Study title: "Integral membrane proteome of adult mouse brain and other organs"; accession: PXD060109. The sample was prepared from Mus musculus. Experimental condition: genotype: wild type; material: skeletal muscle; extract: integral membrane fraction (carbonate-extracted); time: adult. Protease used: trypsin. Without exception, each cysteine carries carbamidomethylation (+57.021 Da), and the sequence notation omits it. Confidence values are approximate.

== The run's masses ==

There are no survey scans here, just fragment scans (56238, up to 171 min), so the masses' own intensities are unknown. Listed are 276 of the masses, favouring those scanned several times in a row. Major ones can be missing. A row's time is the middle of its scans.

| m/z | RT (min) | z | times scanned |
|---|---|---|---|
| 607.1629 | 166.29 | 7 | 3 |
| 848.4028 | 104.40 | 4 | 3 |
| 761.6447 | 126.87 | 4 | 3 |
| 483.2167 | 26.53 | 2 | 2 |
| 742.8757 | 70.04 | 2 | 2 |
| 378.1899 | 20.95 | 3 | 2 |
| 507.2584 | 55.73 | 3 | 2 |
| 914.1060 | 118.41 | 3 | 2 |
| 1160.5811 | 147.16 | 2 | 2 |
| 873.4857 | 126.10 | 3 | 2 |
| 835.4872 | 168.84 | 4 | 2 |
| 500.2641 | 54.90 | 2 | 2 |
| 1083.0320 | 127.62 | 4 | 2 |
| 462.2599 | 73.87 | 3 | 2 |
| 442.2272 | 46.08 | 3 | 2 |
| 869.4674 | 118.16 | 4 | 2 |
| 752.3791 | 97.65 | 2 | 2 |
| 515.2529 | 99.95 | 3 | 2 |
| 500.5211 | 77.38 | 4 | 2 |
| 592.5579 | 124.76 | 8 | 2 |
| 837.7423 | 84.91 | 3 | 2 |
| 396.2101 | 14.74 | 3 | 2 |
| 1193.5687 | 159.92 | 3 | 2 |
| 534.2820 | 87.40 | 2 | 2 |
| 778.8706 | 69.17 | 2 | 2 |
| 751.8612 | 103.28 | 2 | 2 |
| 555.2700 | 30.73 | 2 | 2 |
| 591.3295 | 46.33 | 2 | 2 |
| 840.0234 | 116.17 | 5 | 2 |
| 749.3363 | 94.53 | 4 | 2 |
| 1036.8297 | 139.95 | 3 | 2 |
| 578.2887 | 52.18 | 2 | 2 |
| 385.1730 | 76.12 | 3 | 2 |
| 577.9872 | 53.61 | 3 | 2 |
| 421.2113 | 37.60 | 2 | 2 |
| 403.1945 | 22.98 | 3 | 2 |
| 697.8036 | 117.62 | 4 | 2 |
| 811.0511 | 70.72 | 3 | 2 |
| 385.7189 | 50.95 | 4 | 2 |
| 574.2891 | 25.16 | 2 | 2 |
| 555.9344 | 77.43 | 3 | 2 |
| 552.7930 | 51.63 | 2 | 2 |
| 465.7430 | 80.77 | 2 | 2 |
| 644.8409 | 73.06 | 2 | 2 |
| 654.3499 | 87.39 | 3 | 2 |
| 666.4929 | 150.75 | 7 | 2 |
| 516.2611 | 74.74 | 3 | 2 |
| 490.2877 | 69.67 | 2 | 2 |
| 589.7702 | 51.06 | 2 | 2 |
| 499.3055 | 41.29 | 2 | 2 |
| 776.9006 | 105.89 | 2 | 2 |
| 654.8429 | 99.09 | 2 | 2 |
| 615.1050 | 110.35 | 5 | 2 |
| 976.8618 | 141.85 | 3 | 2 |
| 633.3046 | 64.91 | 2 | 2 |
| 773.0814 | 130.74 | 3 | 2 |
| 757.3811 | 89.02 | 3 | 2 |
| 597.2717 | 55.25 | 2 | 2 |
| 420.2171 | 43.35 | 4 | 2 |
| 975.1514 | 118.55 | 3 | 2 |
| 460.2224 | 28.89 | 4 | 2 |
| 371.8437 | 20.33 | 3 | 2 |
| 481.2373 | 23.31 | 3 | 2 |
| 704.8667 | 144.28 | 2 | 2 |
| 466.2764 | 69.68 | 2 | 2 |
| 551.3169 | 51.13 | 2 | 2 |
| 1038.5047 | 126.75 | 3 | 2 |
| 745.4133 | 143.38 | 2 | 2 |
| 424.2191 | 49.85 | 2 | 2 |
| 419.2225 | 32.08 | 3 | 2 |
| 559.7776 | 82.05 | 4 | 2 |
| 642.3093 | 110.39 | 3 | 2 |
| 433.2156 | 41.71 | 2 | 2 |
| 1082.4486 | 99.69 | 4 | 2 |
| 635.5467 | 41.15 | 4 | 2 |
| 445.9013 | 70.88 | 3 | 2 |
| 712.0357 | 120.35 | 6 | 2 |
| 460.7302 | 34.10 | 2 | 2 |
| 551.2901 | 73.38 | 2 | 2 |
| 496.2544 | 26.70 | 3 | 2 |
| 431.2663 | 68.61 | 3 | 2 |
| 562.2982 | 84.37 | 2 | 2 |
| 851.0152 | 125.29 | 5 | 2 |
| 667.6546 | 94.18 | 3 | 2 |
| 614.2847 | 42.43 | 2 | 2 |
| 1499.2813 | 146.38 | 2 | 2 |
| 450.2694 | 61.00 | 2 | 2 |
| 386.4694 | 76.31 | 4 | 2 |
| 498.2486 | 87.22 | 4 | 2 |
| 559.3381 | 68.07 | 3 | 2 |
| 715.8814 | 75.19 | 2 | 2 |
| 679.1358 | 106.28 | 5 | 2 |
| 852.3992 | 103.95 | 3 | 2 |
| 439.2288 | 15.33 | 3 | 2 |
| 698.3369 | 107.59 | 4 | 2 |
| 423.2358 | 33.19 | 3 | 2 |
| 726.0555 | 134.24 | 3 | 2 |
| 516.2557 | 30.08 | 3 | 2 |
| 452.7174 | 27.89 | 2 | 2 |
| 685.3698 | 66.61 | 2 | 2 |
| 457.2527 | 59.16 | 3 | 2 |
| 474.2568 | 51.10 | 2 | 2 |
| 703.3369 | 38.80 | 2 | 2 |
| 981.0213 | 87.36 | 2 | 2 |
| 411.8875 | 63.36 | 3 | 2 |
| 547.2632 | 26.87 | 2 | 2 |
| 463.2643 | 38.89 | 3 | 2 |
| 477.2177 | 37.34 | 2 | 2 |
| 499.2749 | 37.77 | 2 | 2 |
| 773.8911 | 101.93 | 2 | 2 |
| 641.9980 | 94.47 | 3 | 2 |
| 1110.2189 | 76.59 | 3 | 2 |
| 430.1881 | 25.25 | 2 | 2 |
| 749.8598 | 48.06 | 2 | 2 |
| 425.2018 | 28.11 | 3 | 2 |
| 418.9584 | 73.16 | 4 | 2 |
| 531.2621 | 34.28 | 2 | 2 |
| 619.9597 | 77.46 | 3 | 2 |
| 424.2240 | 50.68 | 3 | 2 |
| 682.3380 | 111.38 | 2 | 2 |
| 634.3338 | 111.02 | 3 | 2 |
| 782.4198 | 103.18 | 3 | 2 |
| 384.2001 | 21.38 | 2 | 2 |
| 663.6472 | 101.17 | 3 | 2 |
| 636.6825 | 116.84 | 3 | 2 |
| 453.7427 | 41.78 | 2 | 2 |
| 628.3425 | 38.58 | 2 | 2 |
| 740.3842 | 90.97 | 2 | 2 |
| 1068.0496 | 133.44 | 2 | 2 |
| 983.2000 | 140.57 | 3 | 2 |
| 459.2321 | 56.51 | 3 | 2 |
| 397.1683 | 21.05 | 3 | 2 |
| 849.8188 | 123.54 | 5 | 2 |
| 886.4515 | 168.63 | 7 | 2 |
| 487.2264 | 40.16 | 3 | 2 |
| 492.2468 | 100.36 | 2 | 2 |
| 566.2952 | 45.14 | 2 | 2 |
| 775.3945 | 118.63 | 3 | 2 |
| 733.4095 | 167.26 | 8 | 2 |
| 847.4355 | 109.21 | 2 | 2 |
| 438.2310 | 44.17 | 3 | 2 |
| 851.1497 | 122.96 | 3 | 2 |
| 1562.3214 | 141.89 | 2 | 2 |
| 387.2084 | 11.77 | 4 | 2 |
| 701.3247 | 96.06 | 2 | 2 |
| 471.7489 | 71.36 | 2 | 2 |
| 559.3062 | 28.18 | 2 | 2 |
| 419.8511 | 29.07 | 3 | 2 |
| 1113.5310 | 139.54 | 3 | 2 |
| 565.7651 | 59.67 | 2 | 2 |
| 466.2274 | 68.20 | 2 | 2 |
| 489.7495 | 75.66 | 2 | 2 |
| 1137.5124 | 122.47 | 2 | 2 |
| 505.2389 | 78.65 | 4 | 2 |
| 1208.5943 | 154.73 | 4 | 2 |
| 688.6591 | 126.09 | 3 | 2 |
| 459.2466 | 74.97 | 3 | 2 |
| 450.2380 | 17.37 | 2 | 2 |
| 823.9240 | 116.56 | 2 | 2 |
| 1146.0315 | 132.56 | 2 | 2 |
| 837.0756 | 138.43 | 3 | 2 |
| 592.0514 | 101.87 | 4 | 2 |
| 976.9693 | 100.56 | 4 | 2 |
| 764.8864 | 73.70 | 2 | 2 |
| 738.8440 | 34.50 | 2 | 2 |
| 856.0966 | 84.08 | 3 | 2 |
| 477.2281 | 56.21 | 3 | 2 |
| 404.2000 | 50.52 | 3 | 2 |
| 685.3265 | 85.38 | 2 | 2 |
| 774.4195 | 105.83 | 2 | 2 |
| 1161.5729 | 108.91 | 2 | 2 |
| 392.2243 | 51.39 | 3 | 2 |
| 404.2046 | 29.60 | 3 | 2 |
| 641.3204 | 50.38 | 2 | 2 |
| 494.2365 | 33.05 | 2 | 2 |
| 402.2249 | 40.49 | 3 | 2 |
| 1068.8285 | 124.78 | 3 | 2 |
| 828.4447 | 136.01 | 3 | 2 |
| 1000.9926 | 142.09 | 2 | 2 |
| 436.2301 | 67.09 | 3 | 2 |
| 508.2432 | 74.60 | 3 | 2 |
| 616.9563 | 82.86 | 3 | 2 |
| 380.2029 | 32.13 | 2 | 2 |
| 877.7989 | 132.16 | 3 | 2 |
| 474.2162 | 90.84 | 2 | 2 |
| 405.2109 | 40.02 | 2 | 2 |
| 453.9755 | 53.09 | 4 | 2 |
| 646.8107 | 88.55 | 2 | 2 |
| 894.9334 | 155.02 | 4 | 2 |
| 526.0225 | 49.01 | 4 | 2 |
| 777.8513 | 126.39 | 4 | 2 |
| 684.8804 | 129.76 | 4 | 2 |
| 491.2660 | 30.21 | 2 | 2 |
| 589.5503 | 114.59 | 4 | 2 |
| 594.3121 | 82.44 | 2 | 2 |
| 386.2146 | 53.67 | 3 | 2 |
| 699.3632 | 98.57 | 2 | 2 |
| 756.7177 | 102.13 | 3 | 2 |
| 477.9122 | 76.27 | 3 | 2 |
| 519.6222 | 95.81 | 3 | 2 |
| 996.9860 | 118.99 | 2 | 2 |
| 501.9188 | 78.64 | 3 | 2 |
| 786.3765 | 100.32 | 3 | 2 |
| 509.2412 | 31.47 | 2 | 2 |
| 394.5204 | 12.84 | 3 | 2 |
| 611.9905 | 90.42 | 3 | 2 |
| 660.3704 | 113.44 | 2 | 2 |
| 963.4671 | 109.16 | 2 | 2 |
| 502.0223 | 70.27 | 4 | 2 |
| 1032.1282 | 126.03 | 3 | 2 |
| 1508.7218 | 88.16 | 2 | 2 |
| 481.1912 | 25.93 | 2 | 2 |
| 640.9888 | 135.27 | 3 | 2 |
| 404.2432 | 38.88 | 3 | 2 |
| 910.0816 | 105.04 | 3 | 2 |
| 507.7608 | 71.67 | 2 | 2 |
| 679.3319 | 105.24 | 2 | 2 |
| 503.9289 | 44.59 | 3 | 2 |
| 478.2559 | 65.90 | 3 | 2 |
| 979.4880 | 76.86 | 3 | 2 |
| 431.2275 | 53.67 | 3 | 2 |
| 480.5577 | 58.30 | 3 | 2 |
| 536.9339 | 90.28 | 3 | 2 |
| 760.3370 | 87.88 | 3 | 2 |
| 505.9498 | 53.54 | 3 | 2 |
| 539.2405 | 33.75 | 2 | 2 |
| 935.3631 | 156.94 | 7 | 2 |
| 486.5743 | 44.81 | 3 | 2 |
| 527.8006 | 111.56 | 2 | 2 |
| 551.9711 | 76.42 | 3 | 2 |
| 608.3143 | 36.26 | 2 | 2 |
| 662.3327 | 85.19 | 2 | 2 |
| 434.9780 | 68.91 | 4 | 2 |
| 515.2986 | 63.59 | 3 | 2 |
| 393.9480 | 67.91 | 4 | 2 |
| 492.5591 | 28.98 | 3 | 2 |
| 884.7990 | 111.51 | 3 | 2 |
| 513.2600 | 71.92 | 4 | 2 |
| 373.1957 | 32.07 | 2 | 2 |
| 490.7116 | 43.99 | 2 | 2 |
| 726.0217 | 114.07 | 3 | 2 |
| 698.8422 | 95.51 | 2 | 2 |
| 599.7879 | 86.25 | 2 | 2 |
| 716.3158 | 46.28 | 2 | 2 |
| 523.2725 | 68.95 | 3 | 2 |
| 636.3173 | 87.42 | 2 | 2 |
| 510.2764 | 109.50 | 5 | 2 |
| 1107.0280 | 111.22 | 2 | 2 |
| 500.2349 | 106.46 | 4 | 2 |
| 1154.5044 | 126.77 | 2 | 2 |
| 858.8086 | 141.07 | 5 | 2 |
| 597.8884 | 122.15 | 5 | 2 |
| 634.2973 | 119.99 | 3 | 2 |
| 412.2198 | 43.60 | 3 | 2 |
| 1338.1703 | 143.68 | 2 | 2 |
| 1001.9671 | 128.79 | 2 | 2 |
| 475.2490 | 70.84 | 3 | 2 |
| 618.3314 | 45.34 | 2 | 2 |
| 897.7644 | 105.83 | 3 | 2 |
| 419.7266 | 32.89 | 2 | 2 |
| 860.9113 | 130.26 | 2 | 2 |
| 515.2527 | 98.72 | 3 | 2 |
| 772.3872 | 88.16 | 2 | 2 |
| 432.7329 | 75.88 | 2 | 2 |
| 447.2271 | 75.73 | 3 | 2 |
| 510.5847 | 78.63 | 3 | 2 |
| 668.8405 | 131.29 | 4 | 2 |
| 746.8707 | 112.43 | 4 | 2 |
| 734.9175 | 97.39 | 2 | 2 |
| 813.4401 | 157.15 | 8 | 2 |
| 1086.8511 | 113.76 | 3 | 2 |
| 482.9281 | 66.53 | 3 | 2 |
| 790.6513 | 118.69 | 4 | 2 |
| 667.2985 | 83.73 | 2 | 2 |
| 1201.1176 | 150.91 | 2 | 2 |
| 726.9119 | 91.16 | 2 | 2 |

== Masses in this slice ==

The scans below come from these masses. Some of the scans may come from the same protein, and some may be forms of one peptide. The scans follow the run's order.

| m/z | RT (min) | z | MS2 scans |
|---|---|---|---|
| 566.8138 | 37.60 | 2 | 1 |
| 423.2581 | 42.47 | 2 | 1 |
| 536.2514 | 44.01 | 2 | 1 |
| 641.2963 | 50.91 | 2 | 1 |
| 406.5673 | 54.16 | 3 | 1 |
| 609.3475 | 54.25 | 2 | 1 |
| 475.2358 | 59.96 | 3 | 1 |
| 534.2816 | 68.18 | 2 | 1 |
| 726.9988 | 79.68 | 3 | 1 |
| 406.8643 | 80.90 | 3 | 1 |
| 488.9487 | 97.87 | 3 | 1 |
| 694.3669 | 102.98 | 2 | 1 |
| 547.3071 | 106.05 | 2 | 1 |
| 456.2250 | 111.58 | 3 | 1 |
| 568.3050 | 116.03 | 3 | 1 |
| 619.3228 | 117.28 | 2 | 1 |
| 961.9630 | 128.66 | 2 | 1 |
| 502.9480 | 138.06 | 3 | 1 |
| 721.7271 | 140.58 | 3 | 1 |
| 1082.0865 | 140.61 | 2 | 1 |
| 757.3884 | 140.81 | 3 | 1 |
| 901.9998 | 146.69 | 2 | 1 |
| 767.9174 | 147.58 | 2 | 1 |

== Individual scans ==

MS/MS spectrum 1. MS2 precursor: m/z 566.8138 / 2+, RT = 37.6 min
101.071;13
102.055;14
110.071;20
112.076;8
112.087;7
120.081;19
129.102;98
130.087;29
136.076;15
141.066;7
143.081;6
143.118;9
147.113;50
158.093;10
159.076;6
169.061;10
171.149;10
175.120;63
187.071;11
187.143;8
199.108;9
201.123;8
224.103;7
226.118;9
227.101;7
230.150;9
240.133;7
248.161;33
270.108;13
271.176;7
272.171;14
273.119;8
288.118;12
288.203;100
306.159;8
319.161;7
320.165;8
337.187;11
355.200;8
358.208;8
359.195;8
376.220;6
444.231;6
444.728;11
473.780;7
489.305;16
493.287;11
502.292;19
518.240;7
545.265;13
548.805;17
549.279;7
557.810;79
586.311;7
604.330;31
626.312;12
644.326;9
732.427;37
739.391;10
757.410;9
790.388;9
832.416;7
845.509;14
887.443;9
Marked peaks: 101.071 [Imm-Q], 102.055 [a1], 129.102 [y1-18], 130.087 [y1-17], 147.113 [y1], 159.076 [a2], 169.061 [b2-18], 187.071 [b2], 230.150 [y2-18], 248.161 [y2], 270.108 [b3-18], 288.118 [b3], 358.208 [y3-18], 359.195 [y3-17], 376.220 [y3], 473.780 [y8^2+], 489.305 [y4], 493.287 [y9-18^2+], 502.292 [y9^2+], 557.810 [precursor-18^2+], 604.330 [y5], 626.312 [b6-18], 644.326 [b6], 732.427 [y6], 739.391 [b7-18], 757.410 [b7], 845.509 [y7]
ID: EGTLKDIQTK
Certainty: firm, 99%
Other candidates: nothing close
Protein: ATP-binding cassette sub-family C member 9 (Abcc9, P70170)

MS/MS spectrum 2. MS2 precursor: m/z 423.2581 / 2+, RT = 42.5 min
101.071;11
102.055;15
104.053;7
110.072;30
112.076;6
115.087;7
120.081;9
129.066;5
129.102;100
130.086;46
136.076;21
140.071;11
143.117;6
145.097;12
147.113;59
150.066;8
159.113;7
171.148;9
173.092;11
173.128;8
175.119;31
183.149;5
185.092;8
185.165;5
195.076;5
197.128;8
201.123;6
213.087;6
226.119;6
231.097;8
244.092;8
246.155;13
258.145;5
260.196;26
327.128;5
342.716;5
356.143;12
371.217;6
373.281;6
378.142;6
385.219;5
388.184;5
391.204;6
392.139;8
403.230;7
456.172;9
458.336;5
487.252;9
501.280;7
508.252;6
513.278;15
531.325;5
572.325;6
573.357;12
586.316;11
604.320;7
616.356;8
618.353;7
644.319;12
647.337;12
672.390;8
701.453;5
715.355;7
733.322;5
Marked peaks: 102.055 [Imm-E], 129.102 [y1-18], 130.086 [y1-17], 147.113 [y1], 260.196 [y2], 373.281 [y3], 586.316 [b5], 616.356 [y5]
ID: KTNEILK
Certainty: fair, 70%
Other candidates: KELNTLK (speculative, 15%)
Protein: ATP-binding cassette sub-family C member 9 (Abcc9, P70170), if the peptide is right

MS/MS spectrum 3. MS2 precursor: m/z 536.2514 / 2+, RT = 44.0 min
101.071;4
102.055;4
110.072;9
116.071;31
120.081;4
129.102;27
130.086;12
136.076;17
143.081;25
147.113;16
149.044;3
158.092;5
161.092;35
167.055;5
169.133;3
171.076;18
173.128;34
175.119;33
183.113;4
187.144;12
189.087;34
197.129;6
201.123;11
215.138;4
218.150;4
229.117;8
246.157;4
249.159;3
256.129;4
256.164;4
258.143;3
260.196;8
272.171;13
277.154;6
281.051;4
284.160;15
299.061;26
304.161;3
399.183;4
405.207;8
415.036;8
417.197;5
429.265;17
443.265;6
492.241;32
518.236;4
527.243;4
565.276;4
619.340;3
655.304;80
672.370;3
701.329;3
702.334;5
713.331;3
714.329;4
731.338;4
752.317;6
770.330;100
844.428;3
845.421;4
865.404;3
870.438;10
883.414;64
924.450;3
Marked peaks: 102.055 [Imm-E], 136.076 [Imm-Y], 158.092 [y1-17], 161.092 [a2], 171.076 [b2-18], 175.119 [y1], 187.144 [TL-28 internal], 189.087 [b2], 197.129 [TL-18 internal], 201.123 [LD-28 internal], 215.138 [TL internal], 229.117 [LD internal], 284.160 [b3-18], 304.161 [y2], 399.183 [b4-18], 405.207 [y3], 417.197 [b4], 492.241 [y4], 527.243 [precursor-18^2+], 655.304 [y5], 752.317 [y6-18], 770.330 [y6], 865.404 [y7-18], 883.414 [y7]
ID: STLDYSTER
Certainty: firm, 99%
Other candidates: nothing close
Protein: ATP-binding cassette sub-family C member 9 (Abcc9, P70170)

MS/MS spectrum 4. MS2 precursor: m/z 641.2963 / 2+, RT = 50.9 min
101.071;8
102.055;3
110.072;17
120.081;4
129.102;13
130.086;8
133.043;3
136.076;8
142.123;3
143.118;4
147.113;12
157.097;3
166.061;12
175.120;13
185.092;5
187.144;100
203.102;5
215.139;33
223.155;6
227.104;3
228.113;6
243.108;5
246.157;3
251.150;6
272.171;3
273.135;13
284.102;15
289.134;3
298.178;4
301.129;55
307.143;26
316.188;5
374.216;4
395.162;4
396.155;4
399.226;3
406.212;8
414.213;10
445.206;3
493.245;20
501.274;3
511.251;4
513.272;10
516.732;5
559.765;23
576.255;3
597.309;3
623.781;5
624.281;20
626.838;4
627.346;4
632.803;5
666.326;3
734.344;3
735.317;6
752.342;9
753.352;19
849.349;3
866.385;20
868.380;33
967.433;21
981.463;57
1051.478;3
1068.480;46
Marked peaks: 101.071 [Imm-Q], 102.055 [Imm-E], 110.072 [Imm-H], 136.076 [Imm-Y], 175.120 [y1], 246.157 [y2], 273.135 [a2], 301.129 [b2], 374.216 [y3], 414.213 [b3], 559.765 [y9^2+], 666.326 [y5], 753.352 [y6], 868.380 [y7], 981.463 [y8]
ID: YHLDSYEQAR
Certainty: firm, 99%
Other candidates: nothing close
Protein: ATP-binding cassette sub-family C member 9 (Abcc9, P70170)

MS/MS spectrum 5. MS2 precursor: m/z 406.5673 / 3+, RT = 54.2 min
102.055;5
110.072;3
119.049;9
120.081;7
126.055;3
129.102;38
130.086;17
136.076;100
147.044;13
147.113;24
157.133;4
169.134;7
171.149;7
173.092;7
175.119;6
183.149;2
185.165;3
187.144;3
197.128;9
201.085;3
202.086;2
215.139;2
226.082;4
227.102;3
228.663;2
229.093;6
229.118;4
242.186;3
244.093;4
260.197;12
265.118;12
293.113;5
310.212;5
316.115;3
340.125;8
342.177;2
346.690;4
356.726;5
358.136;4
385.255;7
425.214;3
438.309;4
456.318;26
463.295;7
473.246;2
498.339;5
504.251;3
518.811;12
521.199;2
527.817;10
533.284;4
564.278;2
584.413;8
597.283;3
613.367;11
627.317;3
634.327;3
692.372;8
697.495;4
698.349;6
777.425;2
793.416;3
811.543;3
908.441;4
Marked peaks: 102.055 [Imm-E], 129.102 [y1-18], 130.086 [y1-17], 136.076 [Imm-Y], 147.113 [y1], 169.134 [PV-28 internal], 197.128 [PV internal], 226.082 [EN-18 internal], 228.663 [y4^2+], 229.093 [NN internal], 242.186 [y2-18], 244.093 [EN internal], 260.197 [y2], 265.118 [a2], 293.113 [b2], 310.212 [PVL internal], 340.125 [ENN-18 internal], 342.177 [NNL internal], 358.136 [ENN internal], 438.309 [y4-18], 456.318 [y4], 463.295 [y8^2+], 518.811 [y9-18^2+], 521.199 [b4], 527.817 [y9^2+], 584.413 [y5], 697.495 [y6], 811.543 [y7]
ID: YENNLKPVLK
Certainty: firm, 99%
Other candidates: nothing close
Protein: ATP-binding cassette sub-family C member 9 (Abcc9, P70170)

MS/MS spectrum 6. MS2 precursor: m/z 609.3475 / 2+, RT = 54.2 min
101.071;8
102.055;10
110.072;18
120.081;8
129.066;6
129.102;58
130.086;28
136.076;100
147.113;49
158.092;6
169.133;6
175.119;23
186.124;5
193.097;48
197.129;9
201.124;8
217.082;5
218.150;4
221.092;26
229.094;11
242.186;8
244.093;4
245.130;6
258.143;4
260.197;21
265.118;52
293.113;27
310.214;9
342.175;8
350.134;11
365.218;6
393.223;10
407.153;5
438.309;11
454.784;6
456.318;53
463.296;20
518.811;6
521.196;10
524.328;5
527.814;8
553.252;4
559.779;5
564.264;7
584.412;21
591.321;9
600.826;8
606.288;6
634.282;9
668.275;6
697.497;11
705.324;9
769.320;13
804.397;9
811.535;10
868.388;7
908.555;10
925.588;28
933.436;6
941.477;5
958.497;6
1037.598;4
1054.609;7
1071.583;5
Same neutral mass as scan 5, at another charge and at about the same time. Recurring here: that scan's y1, y2, y4, y5, y6, y7, y8^2+ and y9^2+.
Marked peaks: 102.055 [Imm-E], 129.102 [y1-18], 130.086 [y1-17], 136.076 [Imm-Y], 147.113 [y1], 169.133 [PV-28 internal], 197.129 [PV internal], 229.094 [NN internal], 242.186 [y2-18], 244.093 [EN internal], 260.197 [y2], 265.118 [a2], 293.113 [b2], 310.214 [PVL internal], 342.175 [NNL internal], 407.153 [b3], 438.309 [y4-18], 454.784 [y8-17^2+], 456.318 [y4], 463.296 [y8^2+], 518.811 [y9-18^2+], 521.196 [b4], 527.814 [y9^2+], 584.412 [y5], 606.288 [a5], 634.282 [b5], 697.497 [y6], 811.535 [y7], 908.555 [y8-17], 925.588 [y8], 941.477 [b8-17], 958.497 [b8], 1037.598 [y9-17], 1071.583 [b9]
ID: YENNLKPVLK
Certainty: firm, 99%
Other candidates: nothing close
Protein: ATP-binding cassette sub-family C member 9 (Abcc9, P70170)

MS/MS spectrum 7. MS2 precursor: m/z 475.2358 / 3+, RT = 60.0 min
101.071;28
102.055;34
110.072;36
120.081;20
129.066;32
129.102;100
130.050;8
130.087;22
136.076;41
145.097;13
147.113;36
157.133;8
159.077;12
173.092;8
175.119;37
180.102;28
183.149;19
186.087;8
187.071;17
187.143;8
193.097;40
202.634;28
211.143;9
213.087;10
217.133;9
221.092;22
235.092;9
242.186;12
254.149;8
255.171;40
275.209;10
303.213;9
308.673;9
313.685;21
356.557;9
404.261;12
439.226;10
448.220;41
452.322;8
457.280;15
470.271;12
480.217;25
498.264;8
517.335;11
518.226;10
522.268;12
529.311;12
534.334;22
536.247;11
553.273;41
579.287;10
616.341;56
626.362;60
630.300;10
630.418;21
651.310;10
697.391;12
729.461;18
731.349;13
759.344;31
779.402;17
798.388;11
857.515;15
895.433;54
Marked peaks: 101.071 [a2], 102.055 [Imm-E], 120.081 [Imm-F], 129.066 [b2], 129.102 [y1-18], 130.087 [y1-17], 147.113 [y1], 275.209 [y2], 448.220 [y7^2+], 522.268 [y4], 630.300 [b12-18^2+], 651.310 [y5], 798.388 [y6], 895.433 [y7]
ID: AGEGTLPFESCKK
Certainty: firm, 99%
Other candidates: nothing close
Protein: ATP-binding cassette sub-family C member 9 (Abcc9, P70170)
Apparently also in the isolation window: IM[+15.9949]QEEGQPLKLPDTKR [z=4] - 175.119 [y1], 303.213 [y2], 404.261 [y3], 518.226 [b4], 616.341 [y5], 857.515 [y7]

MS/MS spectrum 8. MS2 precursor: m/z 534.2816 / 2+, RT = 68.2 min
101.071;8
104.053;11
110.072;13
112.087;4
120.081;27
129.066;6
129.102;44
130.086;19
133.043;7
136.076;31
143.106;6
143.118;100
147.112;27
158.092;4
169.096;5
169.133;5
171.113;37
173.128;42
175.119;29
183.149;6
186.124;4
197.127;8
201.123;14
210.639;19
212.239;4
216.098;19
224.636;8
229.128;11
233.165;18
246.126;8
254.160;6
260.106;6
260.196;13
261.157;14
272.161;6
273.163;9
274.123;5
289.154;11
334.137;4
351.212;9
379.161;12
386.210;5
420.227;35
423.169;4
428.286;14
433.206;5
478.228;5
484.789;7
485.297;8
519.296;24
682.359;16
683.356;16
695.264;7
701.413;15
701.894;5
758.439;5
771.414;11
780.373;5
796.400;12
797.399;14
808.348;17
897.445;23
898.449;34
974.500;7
Marked peaks: 129.102 [y1-18], 130.086 [y1-17], 133.043 [Imm-C(cam)], 136.076 [Imm-Y], 143.118 [a2], 147.112 [y1], 171.113 [b2], 260.196 [y2], 272.161 [b3], 379.161 [TNY internal], 420.227 [y3], 423.169 [YVC internal], 478.228 [VTNY internal], 519.296 [y4], 682.359 [y5], 796.400 [y6], 897.445 [y7]
ID: AVTNYVCLK
Certainty: firm, 99%
Other candidates: nothing close
Protein: ATP-binding cassette sub-family C member 9 (Abcc9, P70170)

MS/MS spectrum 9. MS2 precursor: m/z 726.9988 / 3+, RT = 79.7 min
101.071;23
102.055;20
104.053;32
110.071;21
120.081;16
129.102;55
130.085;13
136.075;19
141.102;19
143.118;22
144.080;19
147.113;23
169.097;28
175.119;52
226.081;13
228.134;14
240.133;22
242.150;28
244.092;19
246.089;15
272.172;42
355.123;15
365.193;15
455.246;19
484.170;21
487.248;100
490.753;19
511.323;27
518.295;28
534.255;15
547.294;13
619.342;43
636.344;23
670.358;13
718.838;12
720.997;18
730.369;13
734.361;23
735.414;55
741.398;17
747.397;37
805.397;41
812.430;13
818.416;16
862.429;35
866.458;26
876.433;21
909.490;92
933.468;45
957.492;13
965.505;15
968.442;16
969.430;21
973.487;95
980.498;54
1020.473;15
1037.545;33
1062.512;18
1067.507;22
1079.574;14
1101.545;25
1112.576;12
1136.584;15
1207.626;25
Marked peaks: 101.071 [a1], 102.055 [Imm-E], 104.053 [Imm-M], 175.119 [y1], 226.081 [b2-18], 244.092 [b2], 355.123 [b3-17], 365.193 [y6-18^2+], 484.170 [b4-17], 518.295 [y4], 619.342 [y5], 718.838 [y12^2+], 720.997 [precursor-18^3+], 730.369 [y6-17], 747.397 [y6], 862.429 [y7], 933.468 [y8], 968.442 [y16^2+], 969.430 [b8-17], 1062.512 [y9]
ID: QDQELEKDMEADQTTLER
Certainty: firm, 99%
Other candidates: nothing close
Protein: ATP-binding cassette sub-family C member 9 (Abcc9, P70170)
Apparently also in the isolation window: GGLHTVAVMNVGAPAAGM[+15.9949]NAAVR [z=3] - 228.134 [b3], 636.344 [b7], 734.361 [y7], 735.414 [b8], 805.397 [y8], 866.458 [b9], 876.433 [y9], 973.487 [y10], 980.498 [b10], 1079.574 [b11], 1101.545 [y12], 1136.584 [b12], 1207.626 [b13]

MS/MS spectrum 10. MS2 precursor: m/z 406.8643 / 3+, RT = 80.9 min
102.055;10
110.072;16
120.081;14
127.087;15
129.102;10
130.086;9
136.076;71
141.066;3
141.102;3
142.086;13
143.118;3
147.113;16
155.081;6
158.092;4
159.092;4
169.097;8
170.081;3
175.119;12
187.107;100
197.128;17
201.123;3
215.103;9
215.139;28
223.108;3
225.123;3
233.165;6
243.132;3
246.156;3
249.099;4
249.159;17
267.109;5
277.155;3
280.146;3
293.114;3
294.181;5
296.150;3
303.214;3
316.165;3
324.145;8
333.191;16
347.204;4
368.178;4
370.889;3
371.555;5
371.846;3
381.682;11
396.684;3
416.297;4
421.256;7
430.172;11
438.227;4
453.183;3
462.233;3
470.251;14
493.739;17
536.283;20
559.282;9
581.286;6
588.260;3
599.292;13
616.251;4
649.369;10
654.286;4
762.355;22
Marked peaks: 102.055 [Imm-E], 110.072 [Imm-H], 129.102 [y1-18], 130.086 [y1-17], 136.076 [Imm-Y], 147.113 [y1], 159.092 [Imm-W], 187.107 [a2], 215.103 [b2], 215.139 [EL-28 internal], 225.123 [EL-18 internal], 243.132 [EL internal], 249.099 [EH-18 internal], 249.159 [LY-28 internal], 267.109 [EH internal], 277.155 [LY internal], 293.114 [YE internal], 296.150 [HW-28 internal], 316.165 [y2-17], 324.145 [HW internal], 333.191 [y2], 381.682 [y5^2+], 430.172 [YEH internal], 438.227 [y6^2+], 470.251 [y3], 493.739 [y7-18^2+], 581.286 [y4-18], 599.292 [y4], 616.251 [YEHW internal], 762.355 [y5]
ID: DVELYEHWK
Certainty: firm, 99%
Other candidates: nothing close
Protein: ATP-binding cassette sub-family C member 9 (Abcc9, P70170)

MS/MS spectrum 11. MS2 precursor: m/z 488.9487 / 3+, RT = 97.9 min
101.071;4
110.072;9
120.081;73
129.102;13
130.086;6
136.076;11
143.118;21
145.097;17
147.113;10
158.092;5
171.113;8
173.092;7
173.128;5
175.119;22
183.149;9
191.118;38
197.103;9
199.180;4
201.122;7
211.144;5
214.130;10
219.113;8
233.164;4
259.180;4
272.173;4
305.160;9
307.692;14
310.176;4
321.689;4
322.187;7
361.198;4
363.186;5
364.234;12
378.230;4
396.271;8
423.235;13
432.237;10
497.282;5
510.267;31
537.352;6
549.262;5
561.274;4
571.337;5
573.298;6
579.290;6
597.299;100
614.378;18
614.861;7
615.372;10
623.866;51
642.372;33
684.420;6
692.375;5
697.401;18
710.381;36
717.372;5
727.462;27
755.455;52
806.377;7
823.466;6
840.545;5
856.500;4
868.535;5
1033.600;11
Marked peaks: 120.081 [Imm-F], 158.092 [y1-17], 173.128 [LS-28 internal], 175.119 [y1], 183.149 [PI-28 internal], 191.118 [a2], 201.122 [LS internal], 211.144 [PI internal], 214.130 [GR internal], 219.113 [b2], 305.160 [y2-17], 321.689 [b6^2+], 322.187 [y2], 361.198 [FGR internal], 378.230 [b7^2+], 423.235 [y3], 432.237 [b4], 510.267 [y4], 579.290 [y5-18], 597.299 [y5], 614.378 [a6], 614.861 [y11-18^2+], 623.866 [y11^2+], 642.372 [b6], 692.375 [y6-18], 697.401 [y12^2+], 710.381 [y6], 727.462 [a7], 755.455 [b7], 823.466 [y7], 840.545 [a8], 868.535 [b8], 1033.600 [y9]
ID: AFGRPILLSSTFR
Certainty: firm, 99%
Other candidates: nothing close
Protein: ATP-binding cassette sub-family C member 9 (Abcc9, P70170)

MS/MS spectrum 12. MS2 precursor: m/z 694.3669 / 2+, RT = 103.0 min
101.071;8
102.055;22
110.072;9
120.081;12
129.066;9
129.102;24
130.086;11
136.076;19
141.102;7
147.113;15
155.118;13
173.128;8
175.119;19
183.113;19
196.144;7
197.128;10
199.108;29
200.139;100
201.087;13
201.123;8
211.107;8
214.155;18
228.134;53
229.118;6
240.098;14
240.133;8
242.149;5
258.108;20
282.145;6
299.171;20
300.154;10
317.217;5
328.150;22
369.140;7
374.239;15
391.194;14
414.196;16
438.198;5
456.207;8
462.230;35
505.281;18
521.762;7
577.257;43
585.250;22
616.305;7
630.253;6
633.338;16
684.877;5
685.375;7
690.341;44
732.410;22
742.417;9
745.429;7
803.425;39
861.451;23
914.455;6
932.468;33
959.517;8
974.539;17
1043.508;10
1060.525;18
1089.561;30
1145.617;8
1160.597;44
Marked peaks: 101.071 [Imm-Q], 102.055 [Imm-E], 129.102 [y1-18], 130.086 [y1-17], 147.113 [y1], 200.139 [a2], 211.107 [b2-17], 228.134 [b2], 282.145 [b3-17], 299.171 [b3], 300.154 [LAD internal], 317.217 [y3], 374.239 [y4], 414.196 [b4], 505.281 [y5], 633.338 [y6], 732.410 [y7], 861.451 [y8], 974.539 [y9], 1089.561 [y10], 1160.597 [y11]
ID: NLADLEVQMGAVK
Certainty: firm, 99%
Other candidates: nothing close
Protein: ATP-binding cassette sub-family C member 9 (Abcc9, P70170)

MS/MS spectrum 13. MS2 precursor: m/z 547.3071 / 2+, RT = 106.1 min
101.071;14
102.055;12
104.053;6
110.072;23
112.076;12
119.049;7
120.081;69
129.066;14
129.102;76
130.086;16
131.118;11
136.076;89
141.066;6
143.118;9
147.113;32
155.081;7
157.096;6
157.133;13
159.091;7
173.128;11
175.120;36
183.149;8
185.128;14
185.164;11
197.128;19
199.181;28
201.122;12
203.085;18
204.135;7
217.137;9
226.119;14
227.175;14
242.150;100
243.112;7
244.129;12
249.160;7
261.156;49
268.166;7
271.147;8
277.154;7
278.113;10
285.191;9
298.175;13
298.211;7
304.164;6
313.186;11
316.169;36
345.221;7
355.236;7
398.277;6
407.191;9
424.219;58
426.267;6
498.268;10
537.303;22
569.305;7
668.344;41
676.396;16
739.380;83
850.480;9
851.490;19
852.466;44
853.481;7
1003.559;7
Marked peaks: 101.071 [a2], 104.053 [Imm-M], 129.066 [b2], 129.102 [y1-18], 130.086 [y1-17], 136.076 [Imm-Y], 147.113 [y1], 157.133 [AL-28 internal], 185.128 [AL internal], 199.181 [LL-28 internal], 203.085 [AM internal], 227.175 [LL internal], 242.150 [b3], 244.129 [y2-17], 249.160 [IY-28 internal], 261.156 [y2], 277.154 [IY internal], 278.113 [YN internal], 298.211 [ALL internal], 316.169 [LAM internal], 355.236 [b4], 398.277 [a5], 407.191 [y3-17], 424.219 [y3], 426.267 [b5], 537.303 [y4], 668.344 [y5], 739.380 [y6], 852.466 [y7]
ID: GALLAMIYNK
Certainty: firm, 99%
Other candidates: nothing close
Protein: ATP-binding cassette sub-family C member 9 (Abcc9, P70170)

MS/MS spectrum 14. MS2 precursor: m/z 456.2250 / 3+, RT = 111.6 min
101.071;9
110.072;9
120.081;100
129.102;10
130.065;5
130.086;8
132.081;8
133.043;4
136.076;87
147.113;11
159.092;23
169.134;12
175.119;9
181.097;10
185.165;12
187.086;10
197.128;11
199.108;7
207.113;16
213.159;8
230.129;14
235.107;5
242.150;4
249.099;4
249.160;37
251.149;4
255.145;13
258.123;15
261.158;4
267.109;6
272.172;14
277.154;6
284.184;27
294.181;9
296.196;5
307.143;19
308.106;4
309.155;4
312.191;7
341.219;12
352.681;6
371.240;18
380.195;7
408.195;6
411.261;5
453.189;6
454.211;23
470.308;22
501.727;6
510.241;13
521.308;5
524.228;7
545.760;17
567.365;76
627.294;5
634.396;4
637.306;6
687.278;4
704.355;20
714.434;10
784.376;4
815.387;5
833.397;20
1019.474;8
Marked peaks: 110.072 [Imm-H], 120.081 [Imm-F], 129.102 [y1-18], 130.086 [y1-17], 133.043 [Imm-C(cam)], 136.076 [Imm-Y], 147.113 [y1], 159.092 [Imm-W], 207.113 [YA-28 internal], 230.129 [AW-28 internal], 235.107 [YA internal], 249.099 [EH-18 internal], 249.160 [a2], 251.149 [HI internal], 258.123 [AW internal], 261.158 [IF internal], 267.109 [EH internal], 277.154 [b2], 307.143 [y2], 308.106 [FC internal], 352.681 [y5^2+], 380.195 [EHI internal], 408.195 [y6-18^2+], 453.189 [WEH internal], 454.211 [y3], 501.727 [y7-17^2+], 510.241 [y7^2+], 524.228 [AWEH internal], 545.760 [y8^2+], 627.294 [y9^2+], 704.355 [y5], 815.387 [y6-18], 833.397 [y6], 1019.474 [y7]
ID: LYAWEHIFCK
Certainty: firm, 99%
Other candidates: nothing close
Protein: ATP-binding cassette sub-family C member 9 (Abcc9, P70170)
Apparently also in the isolation window: VLQPTIFPVVPR [z=3] - 175.119 [y1], 213.159 [b2], 272.172 [y2], 341.219 [b3], 371.240 [y3], 470.308 [y4], 714.434 [y6]

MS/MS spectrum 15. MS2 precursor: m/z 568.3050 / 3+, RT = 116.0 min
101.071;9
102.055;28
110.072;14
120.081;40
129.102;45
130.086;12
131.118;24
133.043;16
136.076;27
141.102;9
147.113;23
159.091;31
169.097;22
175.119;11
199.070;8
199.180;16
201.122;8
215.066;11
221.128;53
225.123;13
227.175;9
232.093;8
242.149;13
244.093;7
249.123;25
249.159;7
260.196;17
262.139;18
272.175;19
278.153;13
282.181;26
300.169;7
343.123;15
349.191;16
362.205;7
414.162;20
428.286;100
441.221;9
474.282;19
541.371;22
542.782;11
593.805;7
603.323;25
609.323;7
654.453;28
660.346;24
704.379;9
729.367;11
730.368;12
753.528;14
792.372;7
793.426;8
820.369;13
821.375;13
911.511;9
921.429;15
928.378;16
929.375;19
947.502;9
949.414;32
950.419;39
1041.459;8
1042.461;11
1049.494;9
Marked peaks: 101.071 [Imm-Q], 110.072 [Imm-H], 129.102 [y1-18], 130.086 [y1-17], 136.076 [Imm-Y], 147.113 [y1], 159.091 [Imm-W], 225.123 [b2-17], 242.149 [b2], 278.153 [y2], 349.191 [y3], 542.782 [y9^2+], 704.379 [b12-18^2+], 947.502 [y8]
ID: LQYLTHADWIIAMK
Certainty: good, 90%
Other candidates: nothing close
Protein: ATP-binding cassette sub-family C member 9 (Abcc9, P70170)
Apparently also in the isolation window: RFGLEGCEVLIPALK [z=3] - 260.196 [y2], 428.286 [y4], 474.282 [b4], 541.371 [y5], 603.323 [b5], 654.453 [y6], 660.346 [b6], 753.528 [y7], 949.414 [b8]

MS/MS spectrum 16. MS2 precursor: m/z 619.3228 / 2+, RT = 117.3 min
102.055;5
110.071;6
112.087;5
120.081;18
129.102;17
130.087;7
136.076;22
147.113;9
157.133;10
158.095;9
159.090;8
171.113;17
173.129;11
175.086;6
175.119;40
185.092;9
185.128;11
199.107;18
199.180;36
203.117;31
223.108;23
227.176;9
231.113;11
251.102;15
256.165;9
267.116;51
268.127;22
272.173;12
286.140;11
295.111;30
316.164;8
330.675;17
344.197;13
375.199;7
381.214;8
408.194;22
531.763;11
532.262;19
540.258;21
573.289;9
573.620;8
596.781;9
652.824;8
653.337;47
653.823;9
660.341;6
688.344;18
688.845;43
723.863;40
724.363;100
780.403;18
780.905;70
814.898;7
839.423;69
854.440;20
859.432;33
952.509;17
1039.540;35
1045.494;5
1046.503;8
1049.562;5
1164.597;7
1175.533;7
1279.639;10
Marked peaks: 112.087 [Imm-R-17], 136.076 [Imm-Y], 158.095 [y1-17], 159.090 [Imm-W], 171.113 [a2], 175.119 [y1], 199.107 [b2], 268.127 [b3-18], 286.140 [b3], 381.214 [b4-18], 540.258 [y4], 653.337 [y5], 839.423 [y6], 952.509 [y7], 1039.540 [y8]
ID: TPSIWLAMYR
Certainty: firm, 99%
Other candidates: nothing close
Protein: ATP-binding cassette sub-family C member 9 (Abcc9, P70170)

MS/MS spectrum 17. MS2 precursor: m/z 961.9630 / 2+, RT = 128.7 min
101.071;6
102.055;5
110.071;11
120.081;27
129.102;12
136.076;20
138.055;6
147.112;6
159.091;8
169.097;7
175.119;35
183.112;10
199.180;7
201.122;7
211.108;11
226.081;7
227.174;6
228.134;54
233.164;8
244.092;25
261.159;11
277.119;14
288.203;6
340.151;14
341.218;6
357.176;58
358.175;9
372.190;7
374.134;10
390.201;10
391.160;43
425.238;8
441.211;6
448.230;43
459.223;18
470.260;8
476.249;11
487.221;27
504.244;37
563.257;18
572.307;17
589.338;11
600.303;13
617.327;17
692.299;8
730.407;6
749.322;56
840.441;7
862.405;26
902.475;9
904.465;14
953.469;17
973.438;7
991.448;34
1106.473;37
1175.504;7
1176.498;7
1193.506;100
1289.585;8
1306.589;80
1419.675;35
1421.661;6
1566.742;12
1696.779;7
Marked peaks: 102.055 [Imm-E], 120.081 [Imm-F], 159.091 [Imm-W], 175.119 [y1], 183.112 [LS-18 internal], 199.180 [LL-28 internal], 201.122 [LS internal], 211.108 [b2-17], 226.081 [NE-18 internal], 227.174 [LL internal], 228.134 [b2], 233.164 [FL-28 internal], 244.092 [NE internal], 261.159 [FL internal], 277.119 [EF internal], 340.151 [b3-17], 357.176 [b3], 372.190 [EFL-18 internal], 390.201 [EFL internal], 391.160 [NEF internal], 448.230 [y3], 476.249 [a4], 487.221 [b4-17], 504.244 [b4], 563.257 [y4], 589.338 [a5], 600.303 [b5-17], 617.327 [b5], 692.299 [y5], 730.407 [b6], 749.322 [y6], 862.405 [y7], 973.438 [y8-18], 991.448 [y8], 1106.473 [y9], 1175.504 [y10-18], 1176.498 [y10-18 iso1], 1193.506 [y10], 1306.589 [y11], 1419.675 [y12], 1566.742 [y13]
ID: LNEFLLSDEIGEDSWR
Certainty: firm, 99%
Other candidates: nothing close
Protein: ATP-binding cassette sub-family C member 9 (Abcc9, P70170)

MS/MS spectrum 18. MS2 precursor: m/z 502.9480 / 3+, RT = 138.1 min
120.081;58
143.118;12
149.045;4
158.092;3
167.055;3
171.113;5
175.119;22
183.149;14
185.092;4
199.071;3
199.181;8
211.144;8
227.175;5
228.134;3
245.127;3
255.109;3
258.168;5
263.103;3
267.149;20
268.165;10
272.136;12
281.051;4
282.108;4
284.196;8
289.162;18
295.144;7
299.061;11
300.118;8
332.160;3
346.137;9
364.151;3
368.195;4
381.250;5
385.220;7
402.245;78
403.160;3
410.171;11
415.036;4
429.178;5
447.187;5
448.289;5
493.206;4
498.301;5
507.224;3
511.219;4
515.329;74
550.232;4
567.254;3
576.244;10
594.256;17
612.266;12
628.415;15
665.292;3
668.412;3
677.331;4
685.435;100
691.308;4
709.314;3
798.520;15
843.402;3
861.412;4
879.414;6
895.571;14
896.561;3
Marked peaks: 120.081 [Imm-F], 143.118 [LG-28 internal], 158.092 [y1-17], 171.113 [LG internal], 175.119 [y1], 183.149 [PL-28 internal], 199.181 [LI-28 internal], 211.144 [PL internal], 227.175 [LI internal], 228.134 [LN internal], 258.168 [y4^2+], 263.103 [FD internal], 267.149 [a2], 268.165 [PLG internal], 272.136 [y2-17], 284.196 [LGL internal], 289.162 [y2], 295.144 [b2], 346.137 [FDT-18 internal], 364.151 [FDT internal], 381.250 [PLGL internal], 385.220 [y3-17], 402.245 [y3], 410.171 [b3], 448.289 [y8^2+], 493.206 [b4-18], 498.301 [y4-17], 511.219 [b4], 515.329 [y4], 594.256 [b5-18], 612.266 [b5], 628.415 [y5], 668.412 [y6-17], 685.435 [y6], 691.308 [b6-18], 709.314 [b6], 798.520 [y7], 861.412 [b8-18], 895.571 [y8]
ID: FFDTTPLGLILNR
Certainty: firm, 99%
Other candidates: nothing close
Protein: ATP-binding cassette sub-family C member 9 (Abcc9, P70170)

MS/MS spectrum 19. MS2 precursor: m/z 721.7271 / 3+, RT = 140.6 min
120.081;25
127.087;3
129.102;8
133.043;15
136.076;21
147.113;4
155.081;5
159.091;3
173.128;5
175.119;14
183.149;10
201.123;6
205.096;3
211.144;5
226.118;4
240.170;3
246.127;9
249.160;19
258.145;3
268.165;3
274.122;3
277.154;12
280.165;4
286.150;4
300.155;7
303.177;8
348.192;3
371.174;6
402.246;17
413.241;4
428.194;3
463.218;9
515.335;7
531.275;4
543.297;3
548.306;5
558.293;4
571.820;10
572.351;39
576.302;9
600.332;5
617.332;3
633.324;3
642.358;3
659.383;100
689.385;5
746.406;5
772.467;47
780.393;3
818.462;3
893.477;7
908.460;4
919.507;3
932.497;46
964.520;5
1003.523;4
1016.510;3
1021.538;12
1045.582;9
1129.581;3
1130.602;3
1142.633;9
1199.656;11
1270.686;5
Marked peaks: 120.081 [Imm-F], 127.087 [GP-28 internal], 133.043 [Imm-C(cam)], 136.076 [Imm-Y], 155.081 [GP internal], 173.128 [IS-28 internal], 175.119 [y1], 183.149 [PL-28 internal], 201.123 [IS internal], 205.096 [GF internal], 211.144 [PL internal], 226.118 [AGP internal], 246.127 [LC-28 internal], 249.160 [a2], 258.145 [ISG internal], 268.165 [GPL internal], 274.122 [LC internal], 277.154 [b2], 286.150 [y2-17], 300.155 [LAD internal], 303.177 [y2], 348.192 [b3], 371.174 [PLC internal], 402.246 [y3], 413.241 [LADL internal], 428.194 [GPLC internal], 463.218 [b4], 515.335 [y4], 548.306 [a5], 558.293 [b5-18], 571.820 [y10^2+], 572.351 [y5], 576.302 [b5], 600.332 [y11^2+], 642.358 [y6-17], 659.383 [y6], 689.385 [b6], 746.406 [b7], 772.467 [y7], 893.477 [b8], 932.497 [y8], 964.520 [b9], 1003.523 [b10-18], 1021.538 [b10], 1045.582 [y9], 1142.633 [y10], 1199.656 [y11], 1270.686 [y12]
ID: YLADLLGFAGPLCISGIVQR
Certainty: firm, 99%
Other candidates: nothing close
Protein: ATP-binding cassette sub-family C member 9 (Abcc9, P70170)

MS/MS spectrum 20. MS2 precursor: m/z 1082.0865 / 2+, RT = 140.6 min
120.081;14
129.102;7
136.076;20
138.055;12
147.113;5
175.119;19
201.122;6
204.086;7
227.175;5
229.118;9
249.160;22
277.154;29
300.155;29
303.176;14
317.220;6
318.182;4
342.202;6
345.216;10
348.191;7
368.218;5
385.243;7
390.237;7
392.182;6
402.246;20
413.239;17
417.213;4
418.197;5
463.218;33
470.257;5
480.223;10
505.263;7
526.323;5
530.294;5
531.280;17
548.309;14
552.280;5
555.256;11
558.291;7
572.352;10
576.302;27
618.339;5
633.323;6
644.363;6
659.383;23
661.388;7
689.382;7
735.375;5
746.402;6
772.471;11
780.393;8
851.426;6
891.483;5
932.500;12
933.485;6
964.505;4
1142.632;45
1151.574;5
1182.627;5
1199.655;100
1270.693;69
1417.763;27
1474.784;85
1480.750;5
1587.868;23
The same neutral mass as scan 19, at another charge and at about the same time. The peaks in common include that scan's y3, y5, y6, y7, y8, y10, y11 and y12.
Marked peaks: 120.081 [Imm-F], 136.076 [Imm-Y], 175.119 [y1], 201.122 [IS internal], 227.175 [LL internal], 229.118 [DL internal], 249.160 [a2], 277.154 [b2], 300.155 [LAD internal], 303.176 [y2], 318.182 [LGF internal], 342.202 [DLL internal], 348.191 [b3], 402.246 [y3], 413.239 [LADL internal], 463.218 [b4], 548.309 [a5], 558.291 [b5-18], 572.352 [y5], 576.302 [b5], 659.383 [y6], 661.388 [a6], 689.382 [b6], 746.402 [b7], 772.471 [y7], 932.500 [y8], 964.505 [b9], 1142.632 [y10], 1182.627 [y11-17], 1199.655 [y11], 1270.693 [y12], 1417.763 [y13], 1474.784 [y14], 1587.868 [y15]
ID: YLADLLGFAGPLCISGIVQR
Certainty: firm, 99%
Other candidates: nothing close
Protein: ATP-binding cassette sub-family C member 9 (Abcc9, P70170)

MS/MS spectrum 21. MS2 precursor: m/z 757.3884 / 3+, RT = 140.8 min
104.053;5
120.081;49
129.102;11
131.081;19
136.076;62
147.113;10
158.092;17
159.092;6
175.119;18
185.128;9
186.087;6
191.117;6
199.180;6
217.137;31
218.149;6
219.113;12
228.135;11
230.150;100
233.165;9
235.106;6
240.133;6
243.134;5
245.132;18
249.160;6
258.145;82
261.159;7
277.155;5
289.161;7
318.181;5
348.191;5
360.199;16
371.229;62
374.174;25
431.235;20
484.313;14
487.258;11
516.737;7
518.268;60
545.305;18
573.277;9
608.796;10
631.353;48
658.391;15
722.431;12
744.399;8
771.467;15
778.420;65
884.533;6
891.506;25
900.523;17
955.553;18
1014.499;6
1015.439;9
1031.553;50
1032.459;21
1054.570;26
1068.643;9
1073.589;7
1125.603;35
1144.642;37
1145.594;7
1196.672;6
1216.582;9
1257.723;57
Marked peaks: 104.053 [Imm-M], 120.081 [Imm-F], 136.076 [Imm-Y], 158.092 [y1-17], 175.119 [y1], 185.128 [IA internal], 186.087 [AN internal], 217.137 [a2], 228.135 [NI internal], 233.165 [LF-28 internal], 235.106 [AY internal], 243.134 [LE internal], 245.132 [b2], 249.160 [YL-28 internal], 261.159 [LF internal], 277.155 [YL internal], 289.161 [y2], 348.191 [IAY internal], 360.199 [y3], 374.174 [b3], 431.235 [y4], 487.258 [b4], 518.268 [y5], 631.353 [y6], 778.420 [y7], 891.506 [y8], 1015.439 [b9-17], 1032.459 [b9], 1054.570 [y9], 1125.603 [y10], 1216.582 [b11]
ID: MLELTDTNNIAYLFLSAANR
Certainty: firm, 99%
Other candidates: nothing close
Protein: ATP-binding cassette sub-family C member 9 (Abcc9, P70170)

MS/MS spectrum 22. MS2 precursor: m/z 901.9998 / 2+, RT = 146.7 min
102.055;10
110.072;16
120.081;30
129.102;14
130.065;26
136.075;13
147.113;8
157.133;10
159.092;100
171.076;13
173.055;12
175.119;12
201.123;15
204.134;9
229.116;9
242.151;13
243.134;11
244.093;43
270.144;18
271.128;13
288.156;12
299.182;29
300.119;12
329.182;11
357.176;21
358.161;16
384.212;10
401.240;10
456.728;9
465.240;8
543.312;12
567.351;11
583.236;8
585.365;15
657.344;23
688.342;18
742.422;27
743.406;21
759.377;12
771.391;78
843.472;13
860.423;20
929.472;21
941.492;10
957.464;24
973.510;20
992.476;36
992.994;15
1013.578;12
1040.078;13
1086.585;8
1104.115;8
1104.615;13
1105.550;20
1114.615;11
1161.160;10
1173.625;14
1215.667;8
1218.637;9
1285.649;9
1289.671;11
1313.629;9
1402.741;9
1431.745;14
Marked peaks: 102.055 [Imm-E], 129.102 [y1-18], 147.113 [y1], 204.134 [y2], 270.144 [b3-18], 288.156 [b3], 401.240 [b4], 567.351 [b6-18], 585.365 [b6], 657.344 [y6-18], 992.476 [y9], 1105.550 [y10], 1218.637 [y11], 1289.671 [y12], 1402.741 [y13]
ID: SSLLLAILGEMQTLEGK
Certainty: firm, 99%
Other candidates: nothing close
Protein: ATP-binding cassette sub-family C member 9 (Abcc9, P70170)
Apparently also in the isolation window: RAAPFNNWLDGAIEDLQDVWLVHSVEETQSLLTAHEQFK [z=5] - 299.182 [b3], 688.342 [y5], 759.377 [y6], 771.391 [b7], 860.423 [y7], 957.464 [b8], 973.510 [y8], 1173.625 [y10], 1313.629 [b12]

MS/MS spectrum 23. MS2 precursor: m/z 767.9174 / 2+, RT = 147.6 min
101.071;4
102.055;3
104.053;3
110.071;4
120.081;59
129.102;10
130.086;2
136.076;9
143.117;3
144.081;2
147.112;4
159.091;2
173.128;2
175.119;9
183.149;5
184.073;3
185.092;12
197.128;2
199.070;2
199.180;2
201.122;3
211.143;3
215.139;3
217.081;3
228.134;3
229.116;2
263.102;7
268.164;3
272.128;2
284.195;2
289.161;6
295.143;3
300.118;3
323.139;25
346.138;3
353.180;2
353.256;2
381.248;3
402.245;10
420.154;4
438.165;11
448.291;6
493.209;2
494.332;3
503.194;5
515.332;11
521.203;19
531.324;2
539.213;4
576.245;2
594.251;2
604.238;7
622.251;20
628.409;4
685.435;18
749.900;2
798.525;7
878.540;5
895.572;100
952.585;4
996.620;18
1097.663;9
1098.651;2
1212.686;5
Relative to scan 18, this peptide measures about 28.00 Da heavier. The peaks in common include that scan's y2, y3, y4, y5, y6, y7, y8 and y8^2+. Moved by the same mass: scan 18's b2 to 323.139, b3 to 438.165, b4 to 539.213.
Marked peaks: 120.081 [Imm-F], 175.119 [y1], 183.149 [PL-28 internal], 199.070 [DT-18 internal], 211.143 [PL internal], 217.081 [DT internal], 228.134 [LN internal], 263.102 [FD internal], 268.164 [PLG internal], 284.195 [LGL internal], 289.161 [y2], 295.143 [a2], 323.139 [b2], 381.248 [PLGL internal], 402.245 [y3], 420.154 [b3-18], 438.165 [b3], 448.291 [y8^2+], 494.332 [PLGLI internal], 515.332 [y4], 521.203 [b4-18], 539.213 [b4], 622.251 [b5-18], 628.409 [y5], 685.435 [y6], 798.525 [y7], 878.540 [y8-17], 895.572 [y8], 996.620 [y9], 1097.663 [y10], 1212.686 [y11]
ID: [+27.9949]-FFDTTPLGLILNR
Certainty: good, 85%
Other candidates: nothing close
Protein: ATP-binding cassette sub-family C member 9 (Abcc9, P70170)

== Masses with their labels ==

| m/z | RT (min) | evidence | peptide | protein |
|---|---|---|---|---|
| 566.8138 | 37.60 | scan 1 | EGTLKDIQTK | Abcc9 |
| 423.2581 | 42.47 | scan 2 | KTNEILK (uncertain) | Abcc9, if the peptide is right |
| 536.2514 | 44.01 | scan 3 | STLDYSTER | Abcc9 |
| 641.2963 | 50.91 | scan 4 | YHLDSYEQAR | Abcc9 |
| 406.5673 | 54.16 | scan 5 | YENNLKPVLK | Abcc9 |
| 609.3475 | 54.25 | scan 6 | YENNLKPVLK | Abcc9 |
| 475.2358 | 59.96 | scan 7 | AGEGTLPFESCKK | Abcc9 |
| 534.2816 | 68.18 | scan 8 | AVTNYVCLK | Abcc9 |
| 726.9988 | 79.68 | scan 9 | QDQELEKDMEADQTTLER | Abcc9 |
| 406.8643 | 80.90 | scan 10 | DVELYEHWK | Abcc9 |
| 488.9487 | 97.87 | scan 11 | AFGRPILLSSTFR | Abcc9 |
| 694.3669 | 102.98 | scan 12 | NLADLEVQMGAVK | Abcc9 |
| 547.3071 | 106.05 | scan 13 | GALLAMIYNK | Abcc9 |
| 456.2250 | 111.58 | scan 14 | LYAWEHIFCK | Abcc9 |
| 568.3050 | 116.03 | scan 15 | LQYLTHADWIIAMK | Abcc9 |
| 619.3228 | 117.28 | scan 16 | TPSIWLAMYR | Abcc9 |
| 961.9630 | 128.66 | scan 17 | LNEFLLSDEIGEDSWR | Abcc9 |
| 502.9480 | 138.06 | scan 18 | FFDTTPLGLILNR | Abcc9 |
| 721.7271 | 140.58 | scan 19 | YLADLLGFAGPLCISGIVQR | Abcc9 |
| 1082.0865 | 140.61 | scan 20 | YLADLLGFAGPLCISGIVQR | Abcc9 |
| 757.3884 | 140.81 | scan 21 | MLELTDTNNIAYLFLSAANR | Abcc9 |
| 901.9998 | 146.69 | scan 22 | SSLLLAILGEMQTLEGK | Abcc9 |
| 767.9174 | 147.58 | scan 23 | [+27.9949]-FFDTTPLGLILNR | Abcc9 |

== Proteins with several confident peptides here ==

- Scans 1, 3, 4, 5, 6, 7, 8, 9, 10, 11, 12, 13, 14, 15, 16, 17, 18, 19, 20, 21, 22 and 23: 19 peptides of ATP-binding cassette sub-family C member 9 (Abcc9, P70170). These scans cover residues 257-265, 282-324, 383-392, 481-489, 505-514, 603-631, 648-657, 709-725, 870-883, 890-908, 914-931, 1080-1092, 1195-1214, 1265-1277 and 1318-1327 of its 1546 residues. Scan 2 may belong here too.